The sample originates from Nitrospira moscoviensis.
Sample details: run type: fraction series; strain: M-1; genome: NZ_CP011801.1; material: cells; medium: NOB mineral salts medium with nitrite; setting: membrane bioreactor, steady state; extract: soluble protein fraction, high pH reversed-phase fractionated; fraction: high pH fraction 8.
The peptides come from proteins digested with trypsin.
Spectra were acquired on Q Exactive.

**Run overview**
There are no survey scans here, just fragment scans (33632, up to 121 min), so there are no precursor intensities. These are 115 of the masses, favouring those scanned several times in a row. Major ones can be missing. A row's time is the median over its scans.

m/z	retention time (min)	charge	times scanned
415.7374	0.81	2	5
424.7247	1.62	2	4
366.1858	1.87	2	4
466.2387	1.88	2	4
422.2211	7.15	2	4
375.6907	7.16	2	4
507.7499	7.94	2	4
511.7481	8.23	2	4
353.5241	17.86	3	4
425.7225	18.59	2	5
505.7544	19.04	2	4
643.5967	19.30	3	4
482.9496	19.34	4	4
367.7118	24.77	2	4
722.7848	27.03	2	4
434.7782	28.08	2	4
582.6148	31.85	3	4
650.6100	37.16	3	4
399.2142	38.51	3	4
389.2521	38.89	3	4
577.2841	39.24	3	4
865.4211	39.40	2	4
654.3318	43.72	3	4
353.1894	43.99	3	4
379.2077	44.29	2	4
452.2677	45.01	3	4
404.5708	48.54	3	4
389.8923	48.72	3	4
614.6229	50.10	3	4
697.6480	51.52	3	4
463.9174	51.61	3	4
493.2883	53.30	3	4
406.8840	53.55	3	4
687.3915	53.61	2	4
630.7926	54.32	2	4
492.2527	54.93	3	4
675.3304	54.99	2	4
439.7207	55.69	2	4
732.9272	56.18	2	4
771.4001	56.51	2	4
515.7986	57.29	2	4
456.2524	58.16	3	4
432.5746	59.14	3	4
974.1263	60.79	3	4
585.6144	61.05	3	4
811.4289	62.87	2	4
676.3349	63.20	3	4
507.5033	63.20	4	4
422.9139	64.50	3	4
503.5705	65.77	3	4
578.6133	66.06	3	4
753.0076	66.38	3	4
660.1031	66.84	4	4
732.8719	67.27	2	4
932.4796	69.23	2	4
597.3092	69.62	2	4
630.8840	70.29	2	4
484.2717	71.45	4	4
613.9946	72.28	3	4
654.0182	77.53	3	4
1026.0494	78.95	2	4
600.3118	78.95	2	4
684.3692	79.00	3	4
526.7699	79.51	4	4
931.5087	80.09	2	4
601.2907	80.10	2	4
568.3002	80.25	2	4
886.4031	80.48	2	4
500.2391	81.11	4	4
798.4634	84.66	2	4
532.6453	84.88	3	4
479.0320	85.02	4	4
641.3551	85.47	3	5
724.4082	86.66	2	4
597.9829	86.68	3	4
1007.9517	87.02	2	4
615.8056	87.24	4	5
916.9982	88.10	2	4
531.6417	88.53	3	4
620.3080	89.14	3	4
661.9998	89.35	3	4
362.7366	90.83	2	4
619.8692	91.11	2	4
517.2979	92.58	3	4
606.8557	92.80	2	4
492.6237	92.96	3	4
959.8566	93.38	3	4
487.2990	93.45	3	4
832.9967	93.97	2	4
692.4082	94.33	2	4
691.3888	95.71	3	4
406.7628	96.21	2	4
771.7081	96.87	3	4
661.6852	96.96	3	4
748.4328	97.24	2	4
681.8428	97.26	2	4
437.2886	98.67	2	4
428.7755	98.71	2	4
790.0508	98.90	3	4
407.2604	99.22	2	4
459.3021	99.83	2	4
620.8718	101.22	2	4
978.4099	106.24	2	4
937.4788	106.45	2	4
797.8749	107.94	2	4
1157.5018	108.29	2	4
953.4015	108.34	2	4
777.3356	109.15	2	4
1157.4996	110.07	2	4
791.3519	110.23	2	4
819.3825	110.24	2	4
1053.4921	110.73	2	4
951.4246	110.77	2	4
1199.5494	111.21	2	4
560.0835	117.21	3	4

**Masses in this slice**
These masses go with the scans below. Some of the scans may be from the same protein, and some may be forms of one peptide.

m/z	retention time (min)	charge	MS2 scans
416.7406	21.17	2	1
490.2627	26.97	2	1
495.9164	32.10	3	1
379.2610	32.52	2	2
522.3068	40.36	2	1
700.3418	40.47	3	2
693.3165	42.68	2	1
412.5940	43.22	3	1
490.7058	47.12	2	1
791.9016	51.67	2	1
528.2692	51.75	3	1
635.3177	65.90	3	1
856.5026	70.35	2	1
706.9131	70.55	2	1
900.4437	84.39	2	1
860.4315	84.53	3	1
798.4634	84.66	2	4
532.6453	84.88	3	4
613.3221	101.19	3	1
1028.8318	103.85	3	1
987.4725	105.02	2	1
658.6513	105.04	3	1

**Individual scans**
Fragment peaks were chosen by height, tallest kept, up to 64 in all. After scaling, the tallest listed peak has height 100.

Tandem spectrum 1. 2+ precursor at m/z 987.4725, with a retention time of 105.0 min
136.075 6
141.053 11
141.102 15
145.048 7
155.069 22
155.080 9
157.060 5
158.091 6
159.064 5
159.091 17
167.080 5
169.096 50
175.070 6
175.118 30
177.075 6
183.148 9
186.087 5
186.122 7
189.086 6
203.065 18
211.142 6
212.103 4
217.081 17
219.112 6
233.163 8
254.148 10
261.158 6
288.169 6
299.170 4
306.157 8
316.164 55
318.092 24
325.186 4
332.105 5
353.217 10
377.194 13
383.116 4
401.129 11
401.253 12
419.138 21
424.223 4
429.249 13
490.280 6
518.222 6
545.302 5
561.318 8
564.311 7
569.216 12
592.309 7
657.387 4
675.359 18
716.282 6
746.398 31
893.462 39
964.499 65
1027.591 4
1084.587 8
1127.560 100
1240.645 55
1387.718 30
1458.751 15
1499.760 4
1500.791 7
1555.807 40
Match: SDDTPAFLYAFANALAMR
ID confidence: 99%
From: Putative (Glutamate-ammonia-ligase) adenylyltransferase, subunit A (Modular protein) (NITMOv2_1289, A0A0K2GAU2)
Peaks accounted for:
  1127.56 y10
  964.50 y9
  316.16 internal PAF
  1240.65 y11
  169.10 internal PA
  1555.81 y14
  893.46 y8
  746.40 y7
  1387.72 y12
  175.12 y1
  318.09 b3
  419.14 b4
  675.36 y6
  203.07 b2
  217.08 internal DT
  1458.75 y13
  141.10 internal PA-CO
  429.25 internal PAFL
  377.19 y3
  569.22 b6-H2O
  401.13 b4-H2O
  561.32 y5
  306.16 y2
  233.16 internal FL-CO
  592.31 internal PAFLY
  490.28 y4
  175.07 a2
  261.16 internal FL
  158.09 y1-NH3
  136.08 immonium Y
  219.11 internal AF
  716.28 b7-H2O
  189.09 internal DT-CO
  332.11 internal DDT
  186.09 internal AN
  424.22 internal FLY
  299.17 internal NAL

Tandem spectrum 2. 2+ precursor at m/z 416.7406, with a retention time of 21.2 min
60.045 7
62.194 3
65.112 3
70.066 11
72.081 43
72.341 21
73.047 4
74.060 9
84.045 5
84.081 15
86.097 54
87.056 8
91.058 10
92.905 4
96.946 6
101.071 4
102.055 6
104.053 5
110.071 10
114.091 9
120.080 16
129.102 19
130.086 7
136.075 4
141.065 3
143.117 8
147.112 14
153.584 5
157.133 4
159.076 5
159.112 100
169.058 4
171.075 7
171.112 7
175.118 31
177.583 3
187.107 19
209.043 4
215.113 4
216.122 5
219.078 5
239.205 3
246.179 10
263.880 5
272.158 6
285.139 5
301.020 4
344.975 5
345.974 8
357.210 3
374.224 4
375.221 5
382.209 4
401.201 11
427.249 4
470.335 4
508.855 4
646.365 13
Match: SVTGIEVK
ID confidence: 90%
From: Lipoprotein-releasing system, transmembrane protein LolC (lolC, A0A0K2GDK8)
Peaks accounted for:
  159.11 a2
  86.10 immonium L/I
  72.08 immonium V
  187.11 b2
  129.10 y1-H2O
  84.08 immonium K-NH3
  147.11 y1
  646.37 y6
  401.20 internal TGIE
  246.18 y2
  74.06 immonium T
  143.12 internal GI-CO
  130.09 y1-NH3
  171.11 internal GI
  60.05 a1
  102.06 immonium E
  272.16 internal TGI
  84.05 immonium E-H2O
  159.08 internal TG
  375.22 y3
  357.21 y3-H2O
  141.07 internal TG-H2O

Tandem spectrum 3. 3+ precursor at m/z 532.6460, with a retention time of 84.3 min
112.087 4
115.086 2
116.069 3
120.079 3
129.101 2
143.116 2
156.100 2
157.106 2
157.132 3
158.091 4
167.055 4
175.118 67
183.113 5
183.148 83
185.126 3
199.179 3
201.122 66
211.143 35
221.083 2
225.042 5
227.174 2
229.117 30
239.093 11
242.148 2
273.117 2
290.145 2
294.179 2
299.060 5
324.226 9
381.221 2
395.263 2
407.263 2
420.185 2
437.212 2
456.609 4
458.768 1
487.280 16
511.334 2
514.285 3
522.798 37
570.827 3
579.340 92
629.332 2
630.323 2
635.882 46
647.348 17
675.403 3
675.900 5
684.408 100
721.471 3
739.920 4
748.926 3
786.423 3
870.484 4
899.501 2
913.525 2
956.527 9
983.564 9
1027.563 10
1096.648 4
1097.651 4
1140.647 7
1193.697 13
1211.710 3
Match: VEPILAGLRPLFDR
ID confidence: 99%
From: Nitrogen regulatory protein P-II (NITMOv2_3003, A0A0K2GEN6)
Peaks accounted for:
  684.41 y12^2+
  579.34 y10^2+
  183.15 internal PI-CO
  175.12 y1
  201.12 a2
  635.88 y11^2+
  522.80 y9^2+
  211.14 internal PI
  229.12 b2
  647.35 y5
  487.28 y8^2+
  1027.56 y9-NH3
  956.53 y8-NH3
  324.23 internal PIL
  1140.65 y10-NH3
  675.90 y12-NH3^2+
  112.09 immonium R-NH3
  456.61 y12^3+
  739.92 y13-H2O^2+
  158.09 y1-NH3
  199.18 internal IL-CO
  748.93 y13^2+
  570.83 y10-NH3^2+
  157.13 internal LA-CO
  120.08 immonium F
  675.40 y12-H2O^2+
  786.42 y6-NH3
  185.13 internal LA
  514.29 y9-NH3^2+
  395.26 internal PILA
  242.15 internal LAG
  273.12 y2-NH3
  629.33 y5-H2O
  227.17 internal IL
  420.19 y3-NH3
  157.11 y1-H2O
  437.21 y3
  630.32 y5-NH3
  899.50 y7-NH3
  290.15 y2
  458.77 y7^2+

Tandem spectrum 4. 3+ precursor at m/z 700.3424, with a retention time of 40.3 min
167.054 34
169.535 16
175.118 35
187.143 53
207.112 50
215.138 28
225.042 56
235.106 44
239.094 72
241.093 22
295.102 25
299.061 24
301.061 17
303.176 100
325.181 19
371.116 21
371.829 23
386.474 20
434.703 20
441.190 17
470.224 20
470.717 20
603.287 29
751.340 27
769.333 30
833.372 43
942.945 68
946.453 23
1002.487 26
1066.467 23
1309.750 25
Match: LTPERPC[Carbamidomethyl]EVAITEQGDQR
ID confidence: 90%
From: Putative (Glutamate-ammonia-ligase) adenylyltransferase, subunit A (Modular protein) (NITMOv2_1289, A0A0K2GAU2)
Peaks accounted for:
  303.18 y2
  942.95 y16^2+
  187.14 a2
  833.37 y7
  175.12 y1
  603.29 y5
  215.14 b2
  946.45 y8

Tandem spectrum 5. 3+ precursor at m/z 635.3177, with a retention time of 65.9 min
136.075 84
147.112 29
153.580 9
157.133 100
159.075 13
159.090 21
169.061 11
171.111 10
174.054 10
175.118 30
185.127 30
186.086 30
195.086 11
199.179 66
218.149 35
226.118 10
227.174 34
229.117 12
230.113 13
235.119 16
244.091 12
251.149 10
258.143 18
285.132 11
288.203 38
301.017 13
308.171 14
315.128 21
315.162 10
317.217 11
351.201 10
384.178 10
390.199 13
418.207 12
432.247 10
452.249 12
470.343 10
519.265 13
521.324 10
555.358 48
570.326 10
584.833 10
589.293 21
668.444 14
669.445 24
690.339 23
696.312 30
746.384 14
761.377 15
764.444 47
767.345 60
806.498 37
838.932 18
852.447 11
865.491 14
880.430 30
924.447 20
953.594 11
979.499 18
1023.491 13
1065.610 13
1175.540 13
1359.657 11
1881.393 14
Match: unassigned

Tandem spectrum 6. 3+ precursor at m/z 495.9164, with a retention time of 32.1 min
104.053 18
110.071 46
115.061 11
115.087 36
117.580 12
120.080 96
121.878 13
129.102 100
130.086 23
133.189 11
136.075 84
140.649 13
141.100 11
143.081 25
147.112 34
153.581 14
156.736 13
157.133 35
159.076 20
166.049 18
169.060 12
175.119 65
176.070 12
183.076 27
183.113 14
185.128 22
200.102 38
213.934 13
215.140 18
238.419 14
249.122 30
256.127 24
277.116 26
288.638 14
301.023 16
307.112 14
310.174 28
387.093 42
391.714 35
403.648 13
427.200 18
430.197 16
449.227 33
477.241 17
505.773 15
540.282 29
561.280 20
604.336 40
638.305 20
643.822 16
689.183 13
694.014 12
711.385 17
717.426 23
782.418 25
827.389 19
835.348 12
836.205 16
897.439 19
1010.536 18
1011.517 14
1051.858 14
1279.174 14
Match: AQFEIDGGKLHDR
ID confidence: 99%
From: Putative (Glutamate-ammonia-ligase) adenylyltransferase, subunit A (Modular protein) (NITMOv2_1289, A0A0K2GAU2)
Peaks accounted for:
  120.08 immonium F
  175.12 y1
  110.07 immonium H
  200.10 b2
  391.71 y7^2+
  449.23 y8^2+
  540.28 y4
  183.08 b2-NH3
  782.42 y7
  561.28 y10-H2O^2+
  897.44 y8
  427.20 y3
  1010.54 y9
  643.82 y11^2+
  505.77 y9^2+

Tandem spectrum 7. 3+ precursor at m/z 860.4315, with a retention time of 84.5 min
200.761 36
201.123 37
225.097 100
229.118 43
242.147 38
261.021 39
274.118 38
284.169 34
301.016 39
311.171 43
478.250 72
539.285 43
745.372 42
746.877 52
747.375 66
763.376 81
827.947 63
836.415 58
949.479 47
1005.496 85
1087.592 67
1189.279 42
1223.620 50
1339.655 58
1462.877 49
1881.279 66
Match: HSPGGVIDIEYAVQYLQVMHGHK as its M+1 isotope
ID confidence: 90%
From: Putative (Glutamate-ammonia-ligase) adenylyltransferase, subunit A (Modular protein) (NITMOv2_1289, A0A0K2GAU2)
Peaks accounted for:
  225.10 b2
  1005.50 b10
  763.38 b8
  478.25 y4
  836.42 y7
  311.17 internal PGGV
  284.17 y2

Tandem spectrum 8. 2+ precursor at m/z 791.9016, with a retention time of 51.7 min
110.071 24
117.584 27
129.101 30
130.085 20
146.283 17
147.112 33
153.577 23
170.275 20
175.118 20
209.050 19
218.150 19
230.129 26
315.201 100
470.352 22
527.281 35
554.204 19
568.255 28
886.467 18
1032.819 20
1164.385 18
Match: QFTHALTWAPDPAK
ID confidence: 90%
From: Putative (Glutamate-ammonia-ligase) adenylyltransferase, subunit A (Modular protein) (NITMOv2_1289, A0A0K2GAU2)
Peaks accounted for:
  315.20 y3
  527.28 y5
  147.11 y1
  129.10 y1-H2O
  568.26 b5-NH3
  110.07 immonium H
  130.09 y1-NH3
  218.15 y2

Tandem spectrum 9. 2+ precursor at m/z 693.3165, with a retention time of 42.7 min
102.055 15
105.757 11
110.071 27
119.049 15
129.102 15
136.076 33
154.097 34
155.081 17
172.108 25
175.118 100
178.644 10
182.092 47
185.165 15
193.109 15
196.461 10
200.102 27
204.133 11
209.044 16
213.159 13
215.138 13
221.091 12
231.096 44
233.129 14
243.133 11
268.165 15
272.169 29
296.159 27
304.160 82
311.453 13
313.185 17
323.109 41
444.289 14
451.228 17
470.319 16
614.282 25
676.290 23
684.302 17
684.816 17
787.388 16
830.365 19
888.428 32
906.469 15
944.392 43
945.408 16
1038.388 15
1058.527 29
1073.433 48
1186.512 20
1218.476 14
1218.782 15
Match: QAIENSEYFER
ID confidence: 99%
From: Putative (Glutamate-ammonia-ligase) adenylyltransferase, subunit A (Modular protein) (NITMOv2_1289, A0A0K2GAU2)
Peaks accounted for:
  175.12 y1
  304.16 y2
  1073.43 y8
  182.09 b2-H2O
  944.39 y7
  136.08 immonium Y
  296.16 b3-NH3
  200.10 b2
  172.11 a2
  614.28 y4
  1186.51 y9
  830.37 y6
  451.23 y3
  313.19 b3
  684.30 p-H2O^2+
  102.06 immonium E
  215.14 internal IE-CO
  243.13 internal IE

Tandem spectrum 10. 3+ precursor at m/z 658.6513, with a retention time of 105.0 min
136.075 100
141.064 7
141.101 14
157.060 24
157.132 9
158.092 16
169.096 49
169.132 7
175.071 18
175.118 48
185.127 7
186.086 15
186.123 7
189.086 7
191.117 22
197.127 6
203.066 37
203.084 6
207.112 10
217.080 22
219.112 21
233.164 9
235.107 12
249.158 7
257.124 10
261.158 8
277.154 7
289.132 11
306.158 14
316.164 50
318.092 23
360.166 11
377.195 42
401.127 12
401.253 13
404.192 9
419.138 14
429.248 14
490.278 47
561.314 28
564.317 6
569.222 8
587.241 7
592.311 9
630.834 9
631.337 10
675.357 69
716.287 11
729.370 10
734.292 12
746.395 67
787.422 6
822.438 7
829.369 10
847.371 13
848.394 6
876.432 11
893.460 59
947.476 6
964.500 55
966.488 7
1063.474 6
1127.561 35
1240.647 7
Same neutral mass as scan 1, in a different charge state and at about the same time. Recurring here: scan 1's y4, y5, y6, y7, y8, y9, y10 and y11.
Match: SDDTPAFLYAFANALAMR
ID confidence: 99%
From: Putative (Glutamate-ammonia-ligase) adenylyltransferase, subunit A (Modular protein) (NITMOv2_1289, A0A0K2GAU2)
Peaks accounted for:
  136.08 immonium Y
  675.36 y6
  746.40 y7
  893.46 y8
  964.50 y9
  316.16 internal PAF
  169.10 internal PA
  175.12 y1
  490.28 y4
  377.20 y3
  203.07 b2
  1127.56 y10
  561.31 y5
  318.09 b3
  217.08 internal DT
  191.12 internal AF-CO
  219.11 internal AF
  175.07 a2
  158.09 y1-NH3
  186.09 internal AN
  419.14 b4
  429.25 internal PAFL
  306.16 y2
  141.10 internal PA-CO
  847.37 b8
  734.29 b7
  401.13 b4-H2O
  235.11 internal YA
  360.17 y3-NH3
  716.29 b7-H2O
  876.43 y8-NH3
  289.13 y2-NH3
  829.37 b8-H2O
  257.12 internal ANA
  207.11 internal YA-CO
  729.37 y7-NH3
  592.31 internal PAFLY
  233.16 internal FL-CO
  157.13 internal AL-CO
  404.19 internal AFAN
  569.22 b6-H2O
  261.16 internal FL
  189.09 internal DT-CO
  277.15 internal LY
  249.16 internal LY-CO
  1240.65 y11
  185.13 internal AL
  947.48 y9-NH3
  203.08 internal AM
  1063.47 b10-H2O

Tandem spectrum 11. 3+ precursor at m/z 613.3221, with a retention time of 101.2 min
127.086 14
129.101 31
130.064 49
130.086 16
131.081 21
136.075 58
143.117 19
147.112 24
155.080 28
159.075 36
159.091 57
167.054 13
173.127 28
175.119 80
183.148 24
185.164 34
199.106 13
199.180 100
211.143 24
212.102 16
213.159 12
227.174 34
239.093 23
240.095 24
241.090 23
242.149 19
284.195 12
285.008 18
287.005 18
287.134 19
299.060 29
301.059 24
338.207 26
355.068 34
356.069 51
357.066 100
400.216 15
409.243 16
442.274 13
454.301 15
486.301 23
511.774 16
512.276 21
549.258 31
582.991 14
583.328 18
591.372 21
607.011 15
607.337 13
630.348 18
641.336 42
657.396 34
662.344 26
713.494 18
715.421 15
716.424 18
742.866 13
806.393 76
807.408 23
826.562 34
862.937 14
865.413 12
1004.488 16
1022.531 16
Match: LLGASDFLWEDFLRR
ID confidence: 99%
From: Putative (Glutamate-ammonia-ligase) adenylyltransferase, subunit A (Modular protein) (NITMOv2_1289, A0A0K2GAU2)
Peaks accounted for:
  199.18 a2
  175.12 y1
  806.39 y13^2+
  159.09 immonium W
  641.34 y9^2+
  227.17 b2
  591.37 y4
  242.15 internal LGA
  1004.49 y7-NH3
  862.94 y14^2+
  284.20 b3

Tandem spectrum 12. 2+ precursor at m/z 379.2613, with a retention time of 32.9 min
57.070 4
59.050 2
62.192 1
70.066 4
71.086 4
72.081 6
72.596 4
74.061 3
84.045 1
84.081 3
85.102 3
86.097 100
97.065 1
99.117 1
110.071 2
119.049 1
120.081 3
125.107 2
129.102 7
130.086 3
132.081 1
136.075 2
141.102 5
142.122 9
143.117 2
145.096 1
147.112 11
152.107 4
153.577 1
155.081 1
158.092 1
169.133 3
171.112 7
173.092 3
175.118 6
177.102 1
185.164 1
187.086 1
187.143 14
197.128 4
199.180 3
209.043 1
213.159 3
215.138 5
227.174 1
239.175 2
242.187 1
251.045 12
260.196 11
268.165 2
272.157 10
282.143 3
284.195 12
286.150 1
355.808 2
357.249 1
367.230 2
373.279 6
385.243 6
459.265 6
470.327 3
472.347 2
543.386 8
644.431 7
Match: LTAVLIK
ID confidence: 99%
From: Putative (Glutamate-ammonia-ligase) adenylyltransferase, subunit A (Modular protein) (NITMOv2_1289, A0A0K2GAU2)
Peaks accounted for:
  86.10 immonium L/I
  187.14 a2
  284.20 internal AVL
  260.20 y2
  147.11 y1
  272.16 internal TAV
  543.39 y5
  129.10 y1-H2O
  171.11 internal AV
  644.43 y6
  385.24 b4
  373.28 y3
  72.08 immonium V
  215.14 b2
  197.13 b2-H2O
  130.09 y1-NH3
  213.16 internal VL
  173.09 internal TA
  199.18 internal LI-CO
  84.08 immonium K-NH3
  74.06 immonium T
  472.35 y4
  367.23 b4-H2O
  268.17 b3-H2O
  143.12 internal AV-CO
  357.25 a4
  242.19 y2-H2O
  227.17 internal LI
  155.08 internal TA-H2O
  185.16 internal VL-CO
  145.10 internal TA-CO

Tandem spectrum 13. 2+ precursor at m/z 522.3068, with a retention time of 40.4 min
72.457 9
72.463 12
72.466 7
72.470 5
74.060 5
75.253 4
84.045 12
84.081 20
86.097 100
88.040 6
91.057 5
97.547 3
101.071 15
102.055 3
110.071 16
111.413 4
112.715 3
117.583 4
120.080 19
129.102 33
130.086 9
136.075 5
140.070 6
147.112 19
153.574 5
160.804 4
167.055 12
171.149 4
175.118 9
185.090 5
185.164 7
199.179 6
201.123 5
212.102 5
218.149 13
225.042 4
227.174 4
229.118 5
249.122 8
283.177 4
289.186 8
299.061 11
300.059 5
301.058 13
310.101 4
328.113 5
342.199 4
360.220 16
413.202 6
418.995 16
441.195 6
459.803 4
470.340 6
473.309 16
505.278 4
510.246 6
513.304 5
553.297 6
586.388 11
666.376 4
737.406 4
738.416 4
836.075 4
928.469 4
Match: QTDLLIAAAK
ID confidence: 99%
From: 2-dehydro-3-deoxyphosphooctonate aldolase (kdsA, A0A0K2GGE4)
Peaks accounted for:
  86.10 immonium L/I
  129.10 y1-H2O
  84.08 immonium K-NH3
  147.11 y1
  473.31 y5
  360.22 y4
  101.07 a1
  218.15 y2
  84.05 immonium Q-NH3
  586.39 y6
  130.09 y1-NH3
  289.19 y3
  441.20 b4-NH3
  88.04 immonium D
  553.30 b5-H2O
  199.18 internal LL-CO
  229.12 internal DL
  74.06 immonium T
  212.10 b2-H2O
  201.12 y2-NH3
  513.30 p-H2O^2+
  328.11 b3-NH3
  666.38 b6-H2O
  342.20 internal DLL
  227.17 internal LL
  737.41 b7-H2O

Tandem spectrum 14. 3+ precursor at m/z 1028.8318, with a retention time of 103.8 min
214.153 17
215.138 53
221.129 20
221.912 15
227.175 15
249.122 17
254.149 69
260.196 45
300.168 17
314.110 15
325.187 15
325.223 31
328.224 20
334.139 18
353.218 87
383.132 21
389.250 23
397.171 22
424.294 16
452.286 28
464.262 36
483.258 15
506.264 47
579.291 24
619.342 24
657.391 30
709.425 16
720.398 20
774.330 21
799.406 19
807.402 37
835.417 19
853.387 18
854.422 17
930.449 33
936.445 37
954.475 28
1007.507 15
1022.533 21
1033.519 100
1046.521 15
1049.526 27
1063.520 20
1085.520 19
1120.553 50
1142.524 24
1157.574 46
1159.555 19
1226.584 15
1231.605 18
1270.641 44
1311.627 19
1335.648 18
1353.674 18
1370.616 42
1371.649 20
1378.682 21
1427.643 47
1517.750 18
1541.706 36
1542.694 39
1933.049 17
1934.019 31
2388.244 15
Match: GSFSGLLHMVQITFDNSQSPTDTIMDIK as its M+2 isotope
ID confidence: 90%
From: Putative (Glutamate-ammonia-ligase) adenylyltransferase, subunit A (Modular protein) (NITMOv2_1289, A0A0K2GAU2)
Peaks accounted for:
  1033.52 y9
  1120.55 y10
  506.26 y4
  1157.57 b11
  260.20 y2
  1270.64 b12
  930.45 b9
  619.34 y5
  1142.52 y20^2+
  579.29 b11^2+
  720.40 y6
  799.41 b8
  835.42 y7
  1353.67 b13-H2O
  1335.65 y12
  1231.61 y11-NH3

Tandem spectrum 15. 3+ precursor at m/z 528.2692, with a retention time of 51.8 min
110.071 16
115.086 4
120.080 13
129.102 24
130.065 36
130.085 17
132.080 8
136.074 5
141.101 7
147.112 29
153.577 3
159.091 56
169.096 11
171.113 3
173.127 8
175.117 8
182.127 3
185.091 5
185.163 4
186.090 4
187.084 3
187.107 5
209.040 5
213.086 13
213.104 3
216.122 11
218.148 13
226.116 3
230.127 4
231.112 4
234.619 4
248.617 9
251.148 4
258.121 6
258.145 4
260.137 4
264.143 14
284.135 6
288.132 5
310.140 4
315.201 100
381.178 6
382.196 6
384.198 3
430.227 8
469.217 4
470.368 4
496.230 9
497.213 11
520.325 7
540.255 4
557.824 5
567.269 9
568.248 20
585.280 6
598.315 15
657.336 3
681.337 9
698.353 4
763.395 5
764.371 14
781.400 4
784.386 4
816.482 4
The same neutral mass as scan 8, in a different charge state and at about the same time. Recurring here: scan 8's y1, y2 and y3.
Match: QFTHALTWAPDPAK
ID confidence: 99%
From: Putative (Glutamate-ammonia-ligase) adenylyltransferase, subunit A (Modular protein) (NITMOv2_1289, A0A0K2GAU2)
Peaks accounted for:
  315.20 y3
  159.09 immonium W
  147.11 y1
  129.10 y1-H2O
  568.25 b5-NH3
  130.09 y1-NH3
  110.07 immonium H
  598.32 y6
  264.14 y5^2+
  213.09 internal PD
  218.15 y2
  120.08 immonium F
  169.10 internal AP
  497.21 b4-NH3
  681.34 b6-NH3
  248.62 b4-H2O^2+
  496.23 b4-H2O
  567.27 b5-H2O
  430.23 y4
  141.10 internal AP-CO
  284.14 b5-H2O^2+
  258.12 b2-H2O
  585.28 b5
  185.09 internal PD-CO
  288.13 internal TW
  781.40 b7-H2O
  698.35 b6
  260.14 internal TW-CO
  784.39 y7
  310.14 internal PDP

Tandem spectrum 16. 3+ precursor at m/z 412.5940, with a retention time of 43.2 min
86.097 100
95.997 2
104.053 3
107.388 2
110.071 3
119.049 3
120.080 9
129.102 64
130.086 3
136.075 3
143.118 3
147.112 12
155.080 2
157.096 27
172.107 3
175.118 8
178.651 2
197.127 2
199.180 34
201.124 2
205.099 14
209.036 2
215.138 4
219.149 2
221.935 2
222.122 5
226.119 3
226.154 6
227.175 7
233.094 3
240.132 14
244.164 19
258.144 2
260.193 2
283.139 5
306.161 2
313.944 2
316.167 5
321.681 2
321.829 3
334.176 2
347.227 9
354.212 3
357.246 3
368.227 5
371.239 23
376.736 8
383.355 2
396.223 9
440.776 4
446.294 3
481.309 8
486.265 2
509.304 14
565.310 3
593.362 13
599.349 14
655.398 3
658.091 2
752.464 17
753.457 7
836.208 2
Match: LLEKPGAGLLPK
ID confidence: 99%
From: Uncharacterized protein (NITMOv2_3924, A0A0K2GHH2)
Peaks accounted for:
  86.10 immonium L/I
  129.10 y1-H2O
  199.18 a2
  244.16 y2
  752.46 y8
  509.30 internal PGAGLL
  147.11 y1
  396.22 internal PGAGL
  376.74 y8^2+
  227.18 b2
  226.15 y2-H2O
  368.23 y8-NH3^2+
  283.14 internal PGAG
  440.78 y9^2+
  354.21 internal KPGA
  130.09 y1-NH3
  357.25 y3
  226.12 internal PGA

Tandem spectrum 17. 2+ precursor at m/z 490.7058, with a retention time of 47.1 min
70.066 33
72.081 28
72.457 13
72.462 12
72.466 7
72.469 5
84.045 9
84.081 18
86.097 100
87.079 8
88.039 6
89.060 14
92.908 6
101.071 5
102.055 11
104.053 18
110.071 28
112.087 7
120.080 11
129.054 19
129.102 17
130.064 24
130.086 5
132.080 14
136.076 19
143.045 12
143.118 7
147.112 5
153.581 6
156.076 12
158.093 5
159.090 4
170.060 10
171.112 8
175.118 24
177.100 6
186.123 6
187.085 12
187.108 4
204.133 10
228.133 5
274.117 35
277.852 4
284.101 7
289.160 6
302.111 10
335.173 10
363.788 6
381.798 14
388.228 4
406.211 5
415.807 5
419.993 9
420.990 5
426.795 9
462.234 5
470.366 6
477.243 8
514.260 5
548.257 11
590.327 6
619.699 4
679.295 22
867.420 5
Match: DWMQMNR
ID confidence: 95%
From: Lipoprotein-releasing system, transmembrane protein LolC (lolC, A0A0K2GDK8)
Peaks accounted for:
  274.12 a2
  175.12 y1
  679.30 y5
  104.05 immonium M
  548.26 y4
  302.11 b2
  84.05 immonium Q-NH3
  284.10 b2-H2O
  112.09 immonium R-NH3
  88.04 a1
  289.16 y2
  158.09 y1-NH3
  101.07 immonium Q
  159.09 immonium W
Apparently also in the isolation window: LGGYLAAMGK, charge 2, m/z 490.76; its peaks: y1 147.11, b2 171.11, y2 204.13, b3 228.13, y3 335.17, y4 406.21, y5 477.24, y6 590.33

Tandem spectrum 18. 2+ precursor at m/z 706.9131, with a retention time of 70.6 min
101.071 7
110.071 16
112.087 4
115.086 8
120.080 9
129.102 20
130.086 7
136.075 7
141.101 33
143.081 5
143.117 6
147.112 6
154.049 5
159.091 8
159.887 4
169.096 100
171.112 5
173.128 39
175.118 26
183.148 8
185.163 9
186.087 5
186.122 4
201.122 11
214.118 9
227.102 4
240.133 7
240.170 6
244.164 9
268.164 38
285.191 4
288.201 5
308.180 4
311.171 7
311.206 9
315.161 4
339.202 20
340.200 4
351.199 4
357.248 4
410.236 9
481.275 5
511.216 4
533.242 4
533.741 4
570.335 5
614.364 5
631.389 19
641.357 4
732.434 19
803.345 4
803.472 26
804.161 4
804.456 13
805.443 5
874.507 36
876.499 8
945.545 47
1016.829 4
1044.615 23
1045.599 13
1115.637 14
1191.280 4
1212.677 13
Match: TVPAVAAATPFVLR
ID confidence: 99%
From: Lipoprotein-releasing system, transmembrane protein LolC (lolC, A0A0K2GDK8)
Peaks accounted for:
  945.55 y9
  173.13 a2
  268.16 internal VPA
  874.51 y8
  803.47 y7
  175.12 y1
  1044.62 y10
  339.20 internal PAVA
  732.43 y6
  631.39 y5
  201.12 b2
  214.12 internal AAA
  410.24 internal PAVAA
  120.08 immonium F
  614.36 y5-NH3
  288.20 y2
  481.28 internal PAVAAA
  351.20 b4-H2O
  112.09 immonium R-NH3

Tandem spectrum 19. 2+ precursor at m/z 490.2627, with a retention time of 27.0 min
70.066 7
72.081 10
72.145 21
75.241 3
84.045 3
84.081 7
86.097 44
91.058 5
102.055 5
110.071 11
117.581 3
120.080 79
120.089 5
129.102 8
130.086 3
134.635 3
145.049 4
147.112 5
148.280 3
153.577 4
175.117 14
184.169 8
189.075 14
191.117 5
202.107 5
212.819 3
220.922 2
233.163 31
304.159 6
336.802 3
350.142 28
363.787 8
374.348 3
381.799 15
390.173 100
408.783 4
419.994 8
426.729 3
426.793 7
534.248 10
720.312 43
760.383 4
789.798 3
Match: no peptide assigned

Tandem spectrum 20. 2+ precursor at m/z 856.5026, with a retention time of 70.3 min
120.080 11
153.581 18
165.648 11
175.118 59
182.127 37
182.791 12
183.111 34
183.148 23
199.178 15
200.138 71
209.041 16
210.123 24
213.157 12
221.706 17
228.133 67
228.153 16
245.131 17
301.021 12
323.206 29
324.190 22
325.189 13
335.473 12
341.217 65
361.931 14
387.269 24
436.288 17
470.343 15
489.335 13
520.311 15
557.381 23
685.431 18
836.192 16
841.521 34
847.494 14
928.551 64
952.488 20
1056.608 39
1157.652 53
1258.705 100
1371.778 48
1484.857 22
Match: QVLLTTQSGVQGIVLR
ID confidence: 99%
From: Lipoprotein-releasing system, transmembrane protein LolC (lolC, A0A0K2GDK8)
Peaks accounted for:
  1258.71 y12
  200.14 a2
  228.13 b2
  341.22 b3
  928.55 y9
  175.12 y1
  1157.65 y11
  1371.78 y13
  1056.61 y10
  841.52 y8
  323.21 b3-H2O
  210.12 b2-H2O
  387.27 y3
  557.38 y5
  324.19 b3-NH3
  1484.86 y14
  685.43 y6
  436.29 b4-H2O
  847.49 p-H2O^2+
  213.16 internal VL

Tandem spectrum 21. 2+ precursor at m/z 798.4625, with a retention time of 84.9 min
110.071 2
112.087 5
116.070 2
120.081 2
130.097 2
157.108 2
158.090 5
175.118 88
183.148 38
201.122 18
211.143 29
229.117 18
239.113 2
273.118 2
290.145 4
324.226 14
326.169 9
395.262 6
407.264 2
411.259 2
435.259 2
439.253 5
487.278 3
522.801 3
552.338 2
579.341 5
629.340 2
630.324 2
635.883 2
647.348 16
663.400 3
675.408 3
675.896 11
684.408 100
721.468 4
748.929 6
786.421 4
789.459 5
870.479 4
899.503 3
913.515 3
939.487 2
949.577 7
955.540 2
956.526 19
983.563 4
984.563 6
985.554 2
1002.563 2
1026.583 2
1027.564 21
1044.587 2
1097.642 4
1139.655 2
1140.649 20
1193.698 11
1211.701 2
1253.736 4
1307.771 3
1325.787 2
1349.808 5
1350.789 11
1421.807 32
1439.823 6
Same neutral mass as scan 3, at another charge. The peaks in common include that scan's y2, y5, y8^2+, y9^2+, y10^2+, y11^2+, y12^2+ and y13^2+.
Match: VEPILAGLRPLFDR
ID confidence: 98%
From: Nitrogen regulatory protein P-II (NITMOv2_3003, A0A0K2GEN6)
Peaks accounted for:
  684.41 y12^2+
  175.12 y1
  183.15 internal PI-CO
  1421.81 b13
  211.14 internal PI
  1027.56 y9-NH3
  1140.65 y10-NH3
  956.53 y8-NH3
  201.12 a2
  229.12 b2
  647.35 y5
  324.23 internal PIL
  1350.79 y12-NH3
  675.90 y12-NH3^2+
  326.17 b3
  949.58 b9
  748.93 y13^2+
  395.26 internal PILA
  579.34 y10^2+
  1349.81 y12-H2O
  112.09 immonium R-NH3
  158.09 y1-NH3
  789.46 p-H2O^2+
  439.25 b4
  1253.74 y11-NH3
  786.42 y6-NH3
  290.15 y2
  675.41 y12-H2O^2+
  899.50 y7-NH3
  522.80 y9^2+
  487.28 y8^2+
  1026.58 y9-H2O
  157.11 y1-H2O
  411.26 a4
  552.34 b5
  630.32 y5-NH3
  120.08 immonium F
  1139.66 y10-H2O
  1044.59 y9
  629.34 y5-H2O
  955.54 y8-H2O
  273.12 y2-NH3
  635.88 y11^2+

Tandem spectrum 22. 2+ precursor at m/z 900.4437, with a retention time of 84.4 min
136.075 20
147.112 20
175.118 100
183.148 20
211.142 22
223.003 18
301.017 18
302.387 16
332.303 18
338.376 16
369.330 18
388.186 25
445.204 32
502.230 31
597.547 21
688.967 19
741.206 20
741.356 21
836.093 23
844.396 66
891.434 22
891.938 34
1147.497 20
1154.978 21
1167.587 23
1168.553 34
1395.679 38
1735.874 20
Match: unknown

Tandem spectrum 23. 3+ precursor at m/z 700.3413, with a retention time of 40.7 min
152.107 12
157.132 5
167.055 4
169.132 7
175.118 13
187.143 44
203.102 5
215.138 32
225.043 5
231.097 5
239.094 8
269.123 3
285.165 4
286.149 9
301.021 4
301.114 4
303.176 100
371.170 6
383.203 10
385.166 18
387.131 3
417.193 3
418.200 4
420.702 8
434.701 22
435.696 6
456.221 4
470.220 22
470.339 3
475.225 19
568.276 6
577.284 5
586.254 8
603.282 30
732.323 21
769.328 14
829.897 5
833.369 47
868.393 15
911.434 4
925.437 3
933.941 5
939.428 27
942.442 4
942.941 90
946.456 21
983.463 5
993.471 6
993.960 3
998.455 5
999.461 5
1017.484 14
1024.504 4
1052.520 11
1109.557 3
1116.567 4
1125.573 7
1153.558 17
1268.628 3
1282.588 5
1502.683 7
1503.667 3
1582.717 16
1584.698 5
The same precursor as scan 4 and at about the same time. Recurring here: that scan's b2, y1, y2, y5, y7, y8 and y16^2+.
Match: LTPERPC[Carbamidomethyl]EVAITEQGDQR
ID confidence: 99%
From: Putative (Glutamate-ammonia-ligase) adenylyltransferase, subunit A (Modular protein) (NITMOv2_1289, A0A0K2GAU2)
Peaks accounted for:
  303.18 y2
  942.94 y16^2+
  833.37 y7
  187.14 a2
  215.14 b2
  603.28 y5
  946.46 y8
  732.32 y6
  475.23 y4
  1153.56 b10
  1017.48 y9
  769.33 internal PERPC[Carbamidomethyl]E
  175.12 y1
  383.20 internal PER
  286.15 y2-NH3
  586.25 y5-NH3
  1125.57 a10
  1502.68 y13
  993.47 y17^2+
  568.28 b10-H2O^2+
  983.46 b8
  829.90 y14^2+
  231.10 internal TE
  203.10 internal TE-CO
  577.28 b10^2+
  933.94 y16-H2O^2+
  285.17 y2-H2O
  301.11 internal QGD
  418.20 y3
  1116.57 y10
  387.13 internal PC[Carbamidomethyl]E
  417.19 y7^2+

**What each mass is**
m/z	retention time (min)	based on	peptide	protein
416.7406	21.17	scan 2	SVTGIEVK	lolC
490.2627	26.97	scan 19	no label	-
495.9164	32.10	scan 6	AQFEIDGGKLHDR	Putative (Glutamate-ammonia-ligase) adenylyltransferase, subunit A (Modular protein) (A0A0K2GAU2)
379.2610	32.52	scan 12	LTAVLIK	Putative (Glutamate-ammonia-ligase) adenylyltransferase, subunit A (Modular protein) (A0A0K2GAU2)
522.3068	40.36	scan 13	QTDLLIAAAK	kdsA
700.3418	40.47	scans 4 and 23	LTPERPC[Carbamidomethyl]EVAITEQGDQR	Putative (Glutamate-ammonia-ligase) adenylyltransferase, subunit A (Modular protein) (A0A0K2GAU2)
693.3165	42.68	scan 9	QAIENSEYFER	Putative (Glutamate-ammonia-ligase) adenylyltransferase, subunit A (Modular protein) (A0A0K2GAU2)
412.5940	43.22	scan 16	LLEKPGAGLLPK	Uncharacterized protein (A0A0K2GHH2)
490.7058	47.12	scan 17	DWMQMNR	lolC
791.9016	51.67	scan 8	QFTHALTWAPDPAK	Putative (Glutamate-ammonia-ligase) adenylyltransferase, subunit A (Modular protein) (A0A0K2GAU2)
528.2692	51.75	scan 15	QFTHALTWAPDPAK	Putative (Glutamate-ammonia-ligase) adenylyltransferase, subunit A (Modular protein) (A0A0K2GAU2)
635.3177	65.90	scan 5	no label	-
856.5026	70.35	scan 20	QVLLTTQSGVQGIVLR	lolC
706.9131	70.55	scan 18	TVPAVAAATPFVLR	lolC
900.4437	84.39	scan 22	no label	-
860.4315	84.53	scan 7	HSPGGVIDIEYAVQYLQVMHGHK as its M+1 isotope	Putative (Glutamate-ammonia-ligase) adenylyltransferase, subunit A (Modular protein) (A0A0K2GAU2)
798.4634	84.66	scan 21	VEPILAGLRPLFDR	Nitrogen regulatory protein P-II (A0A0K2GEN6)
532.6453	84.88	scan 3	VEPILAGLRPLFDR	Nitrogen regulatory protein P-II (A0A0K2GEN6)
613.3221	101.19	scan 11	LLGASDFLWEDFLRR	Putative (Glutamate-ammonia-ligase) adenylyltransferase, subunit A (Modular protein) (A0A0K2GAU2)
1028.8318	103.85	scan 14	GSFSGLLHMVQITFDNSQSPTDTIMDIK as its M+2 isotope	Putative (Glutamate-ammonia-ligase) adenylyltransferase, subunit A (Modular protein) (A0A0K2GAU2)
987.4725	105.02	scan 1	SDDTPAFLYAFANALAMR	Putative (Glutamate-ammonia-ligase) adenylyltransferase, subunit A (Modular protein) (A0A0K2GAU2)
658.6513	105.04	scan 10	SDDTPAFLYAFANALAMR	Putative (Glutamate-ammonia-ligase) adenylyltransferase, subunit A (Modular protein) (A0A0K2GAU2)

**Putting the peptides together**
- Scans 1, 4, 6, 7, 8, 9, 10, 11, 12, 14, 15 and 23: 9 peptides of Putative (Glutamate-ammonia-ligase) adenylyltransferase, subunit A (Modular protein) (NITMOv2_1289, A0A0K2GAU2). These scans cover residues 57-74, 193-238, 245-257, 279-299, 339-353, 499-509 and 622-644 of its 751 residues.
- Scans 2, 17, 18 and 20: 4 peptides of Lipoprotein-releasing system, transmembrane protein LolC (lolC, A0A0K2GDK8). These scans cover residues 88-117, 241-248 and 274-280 of its 425 residues.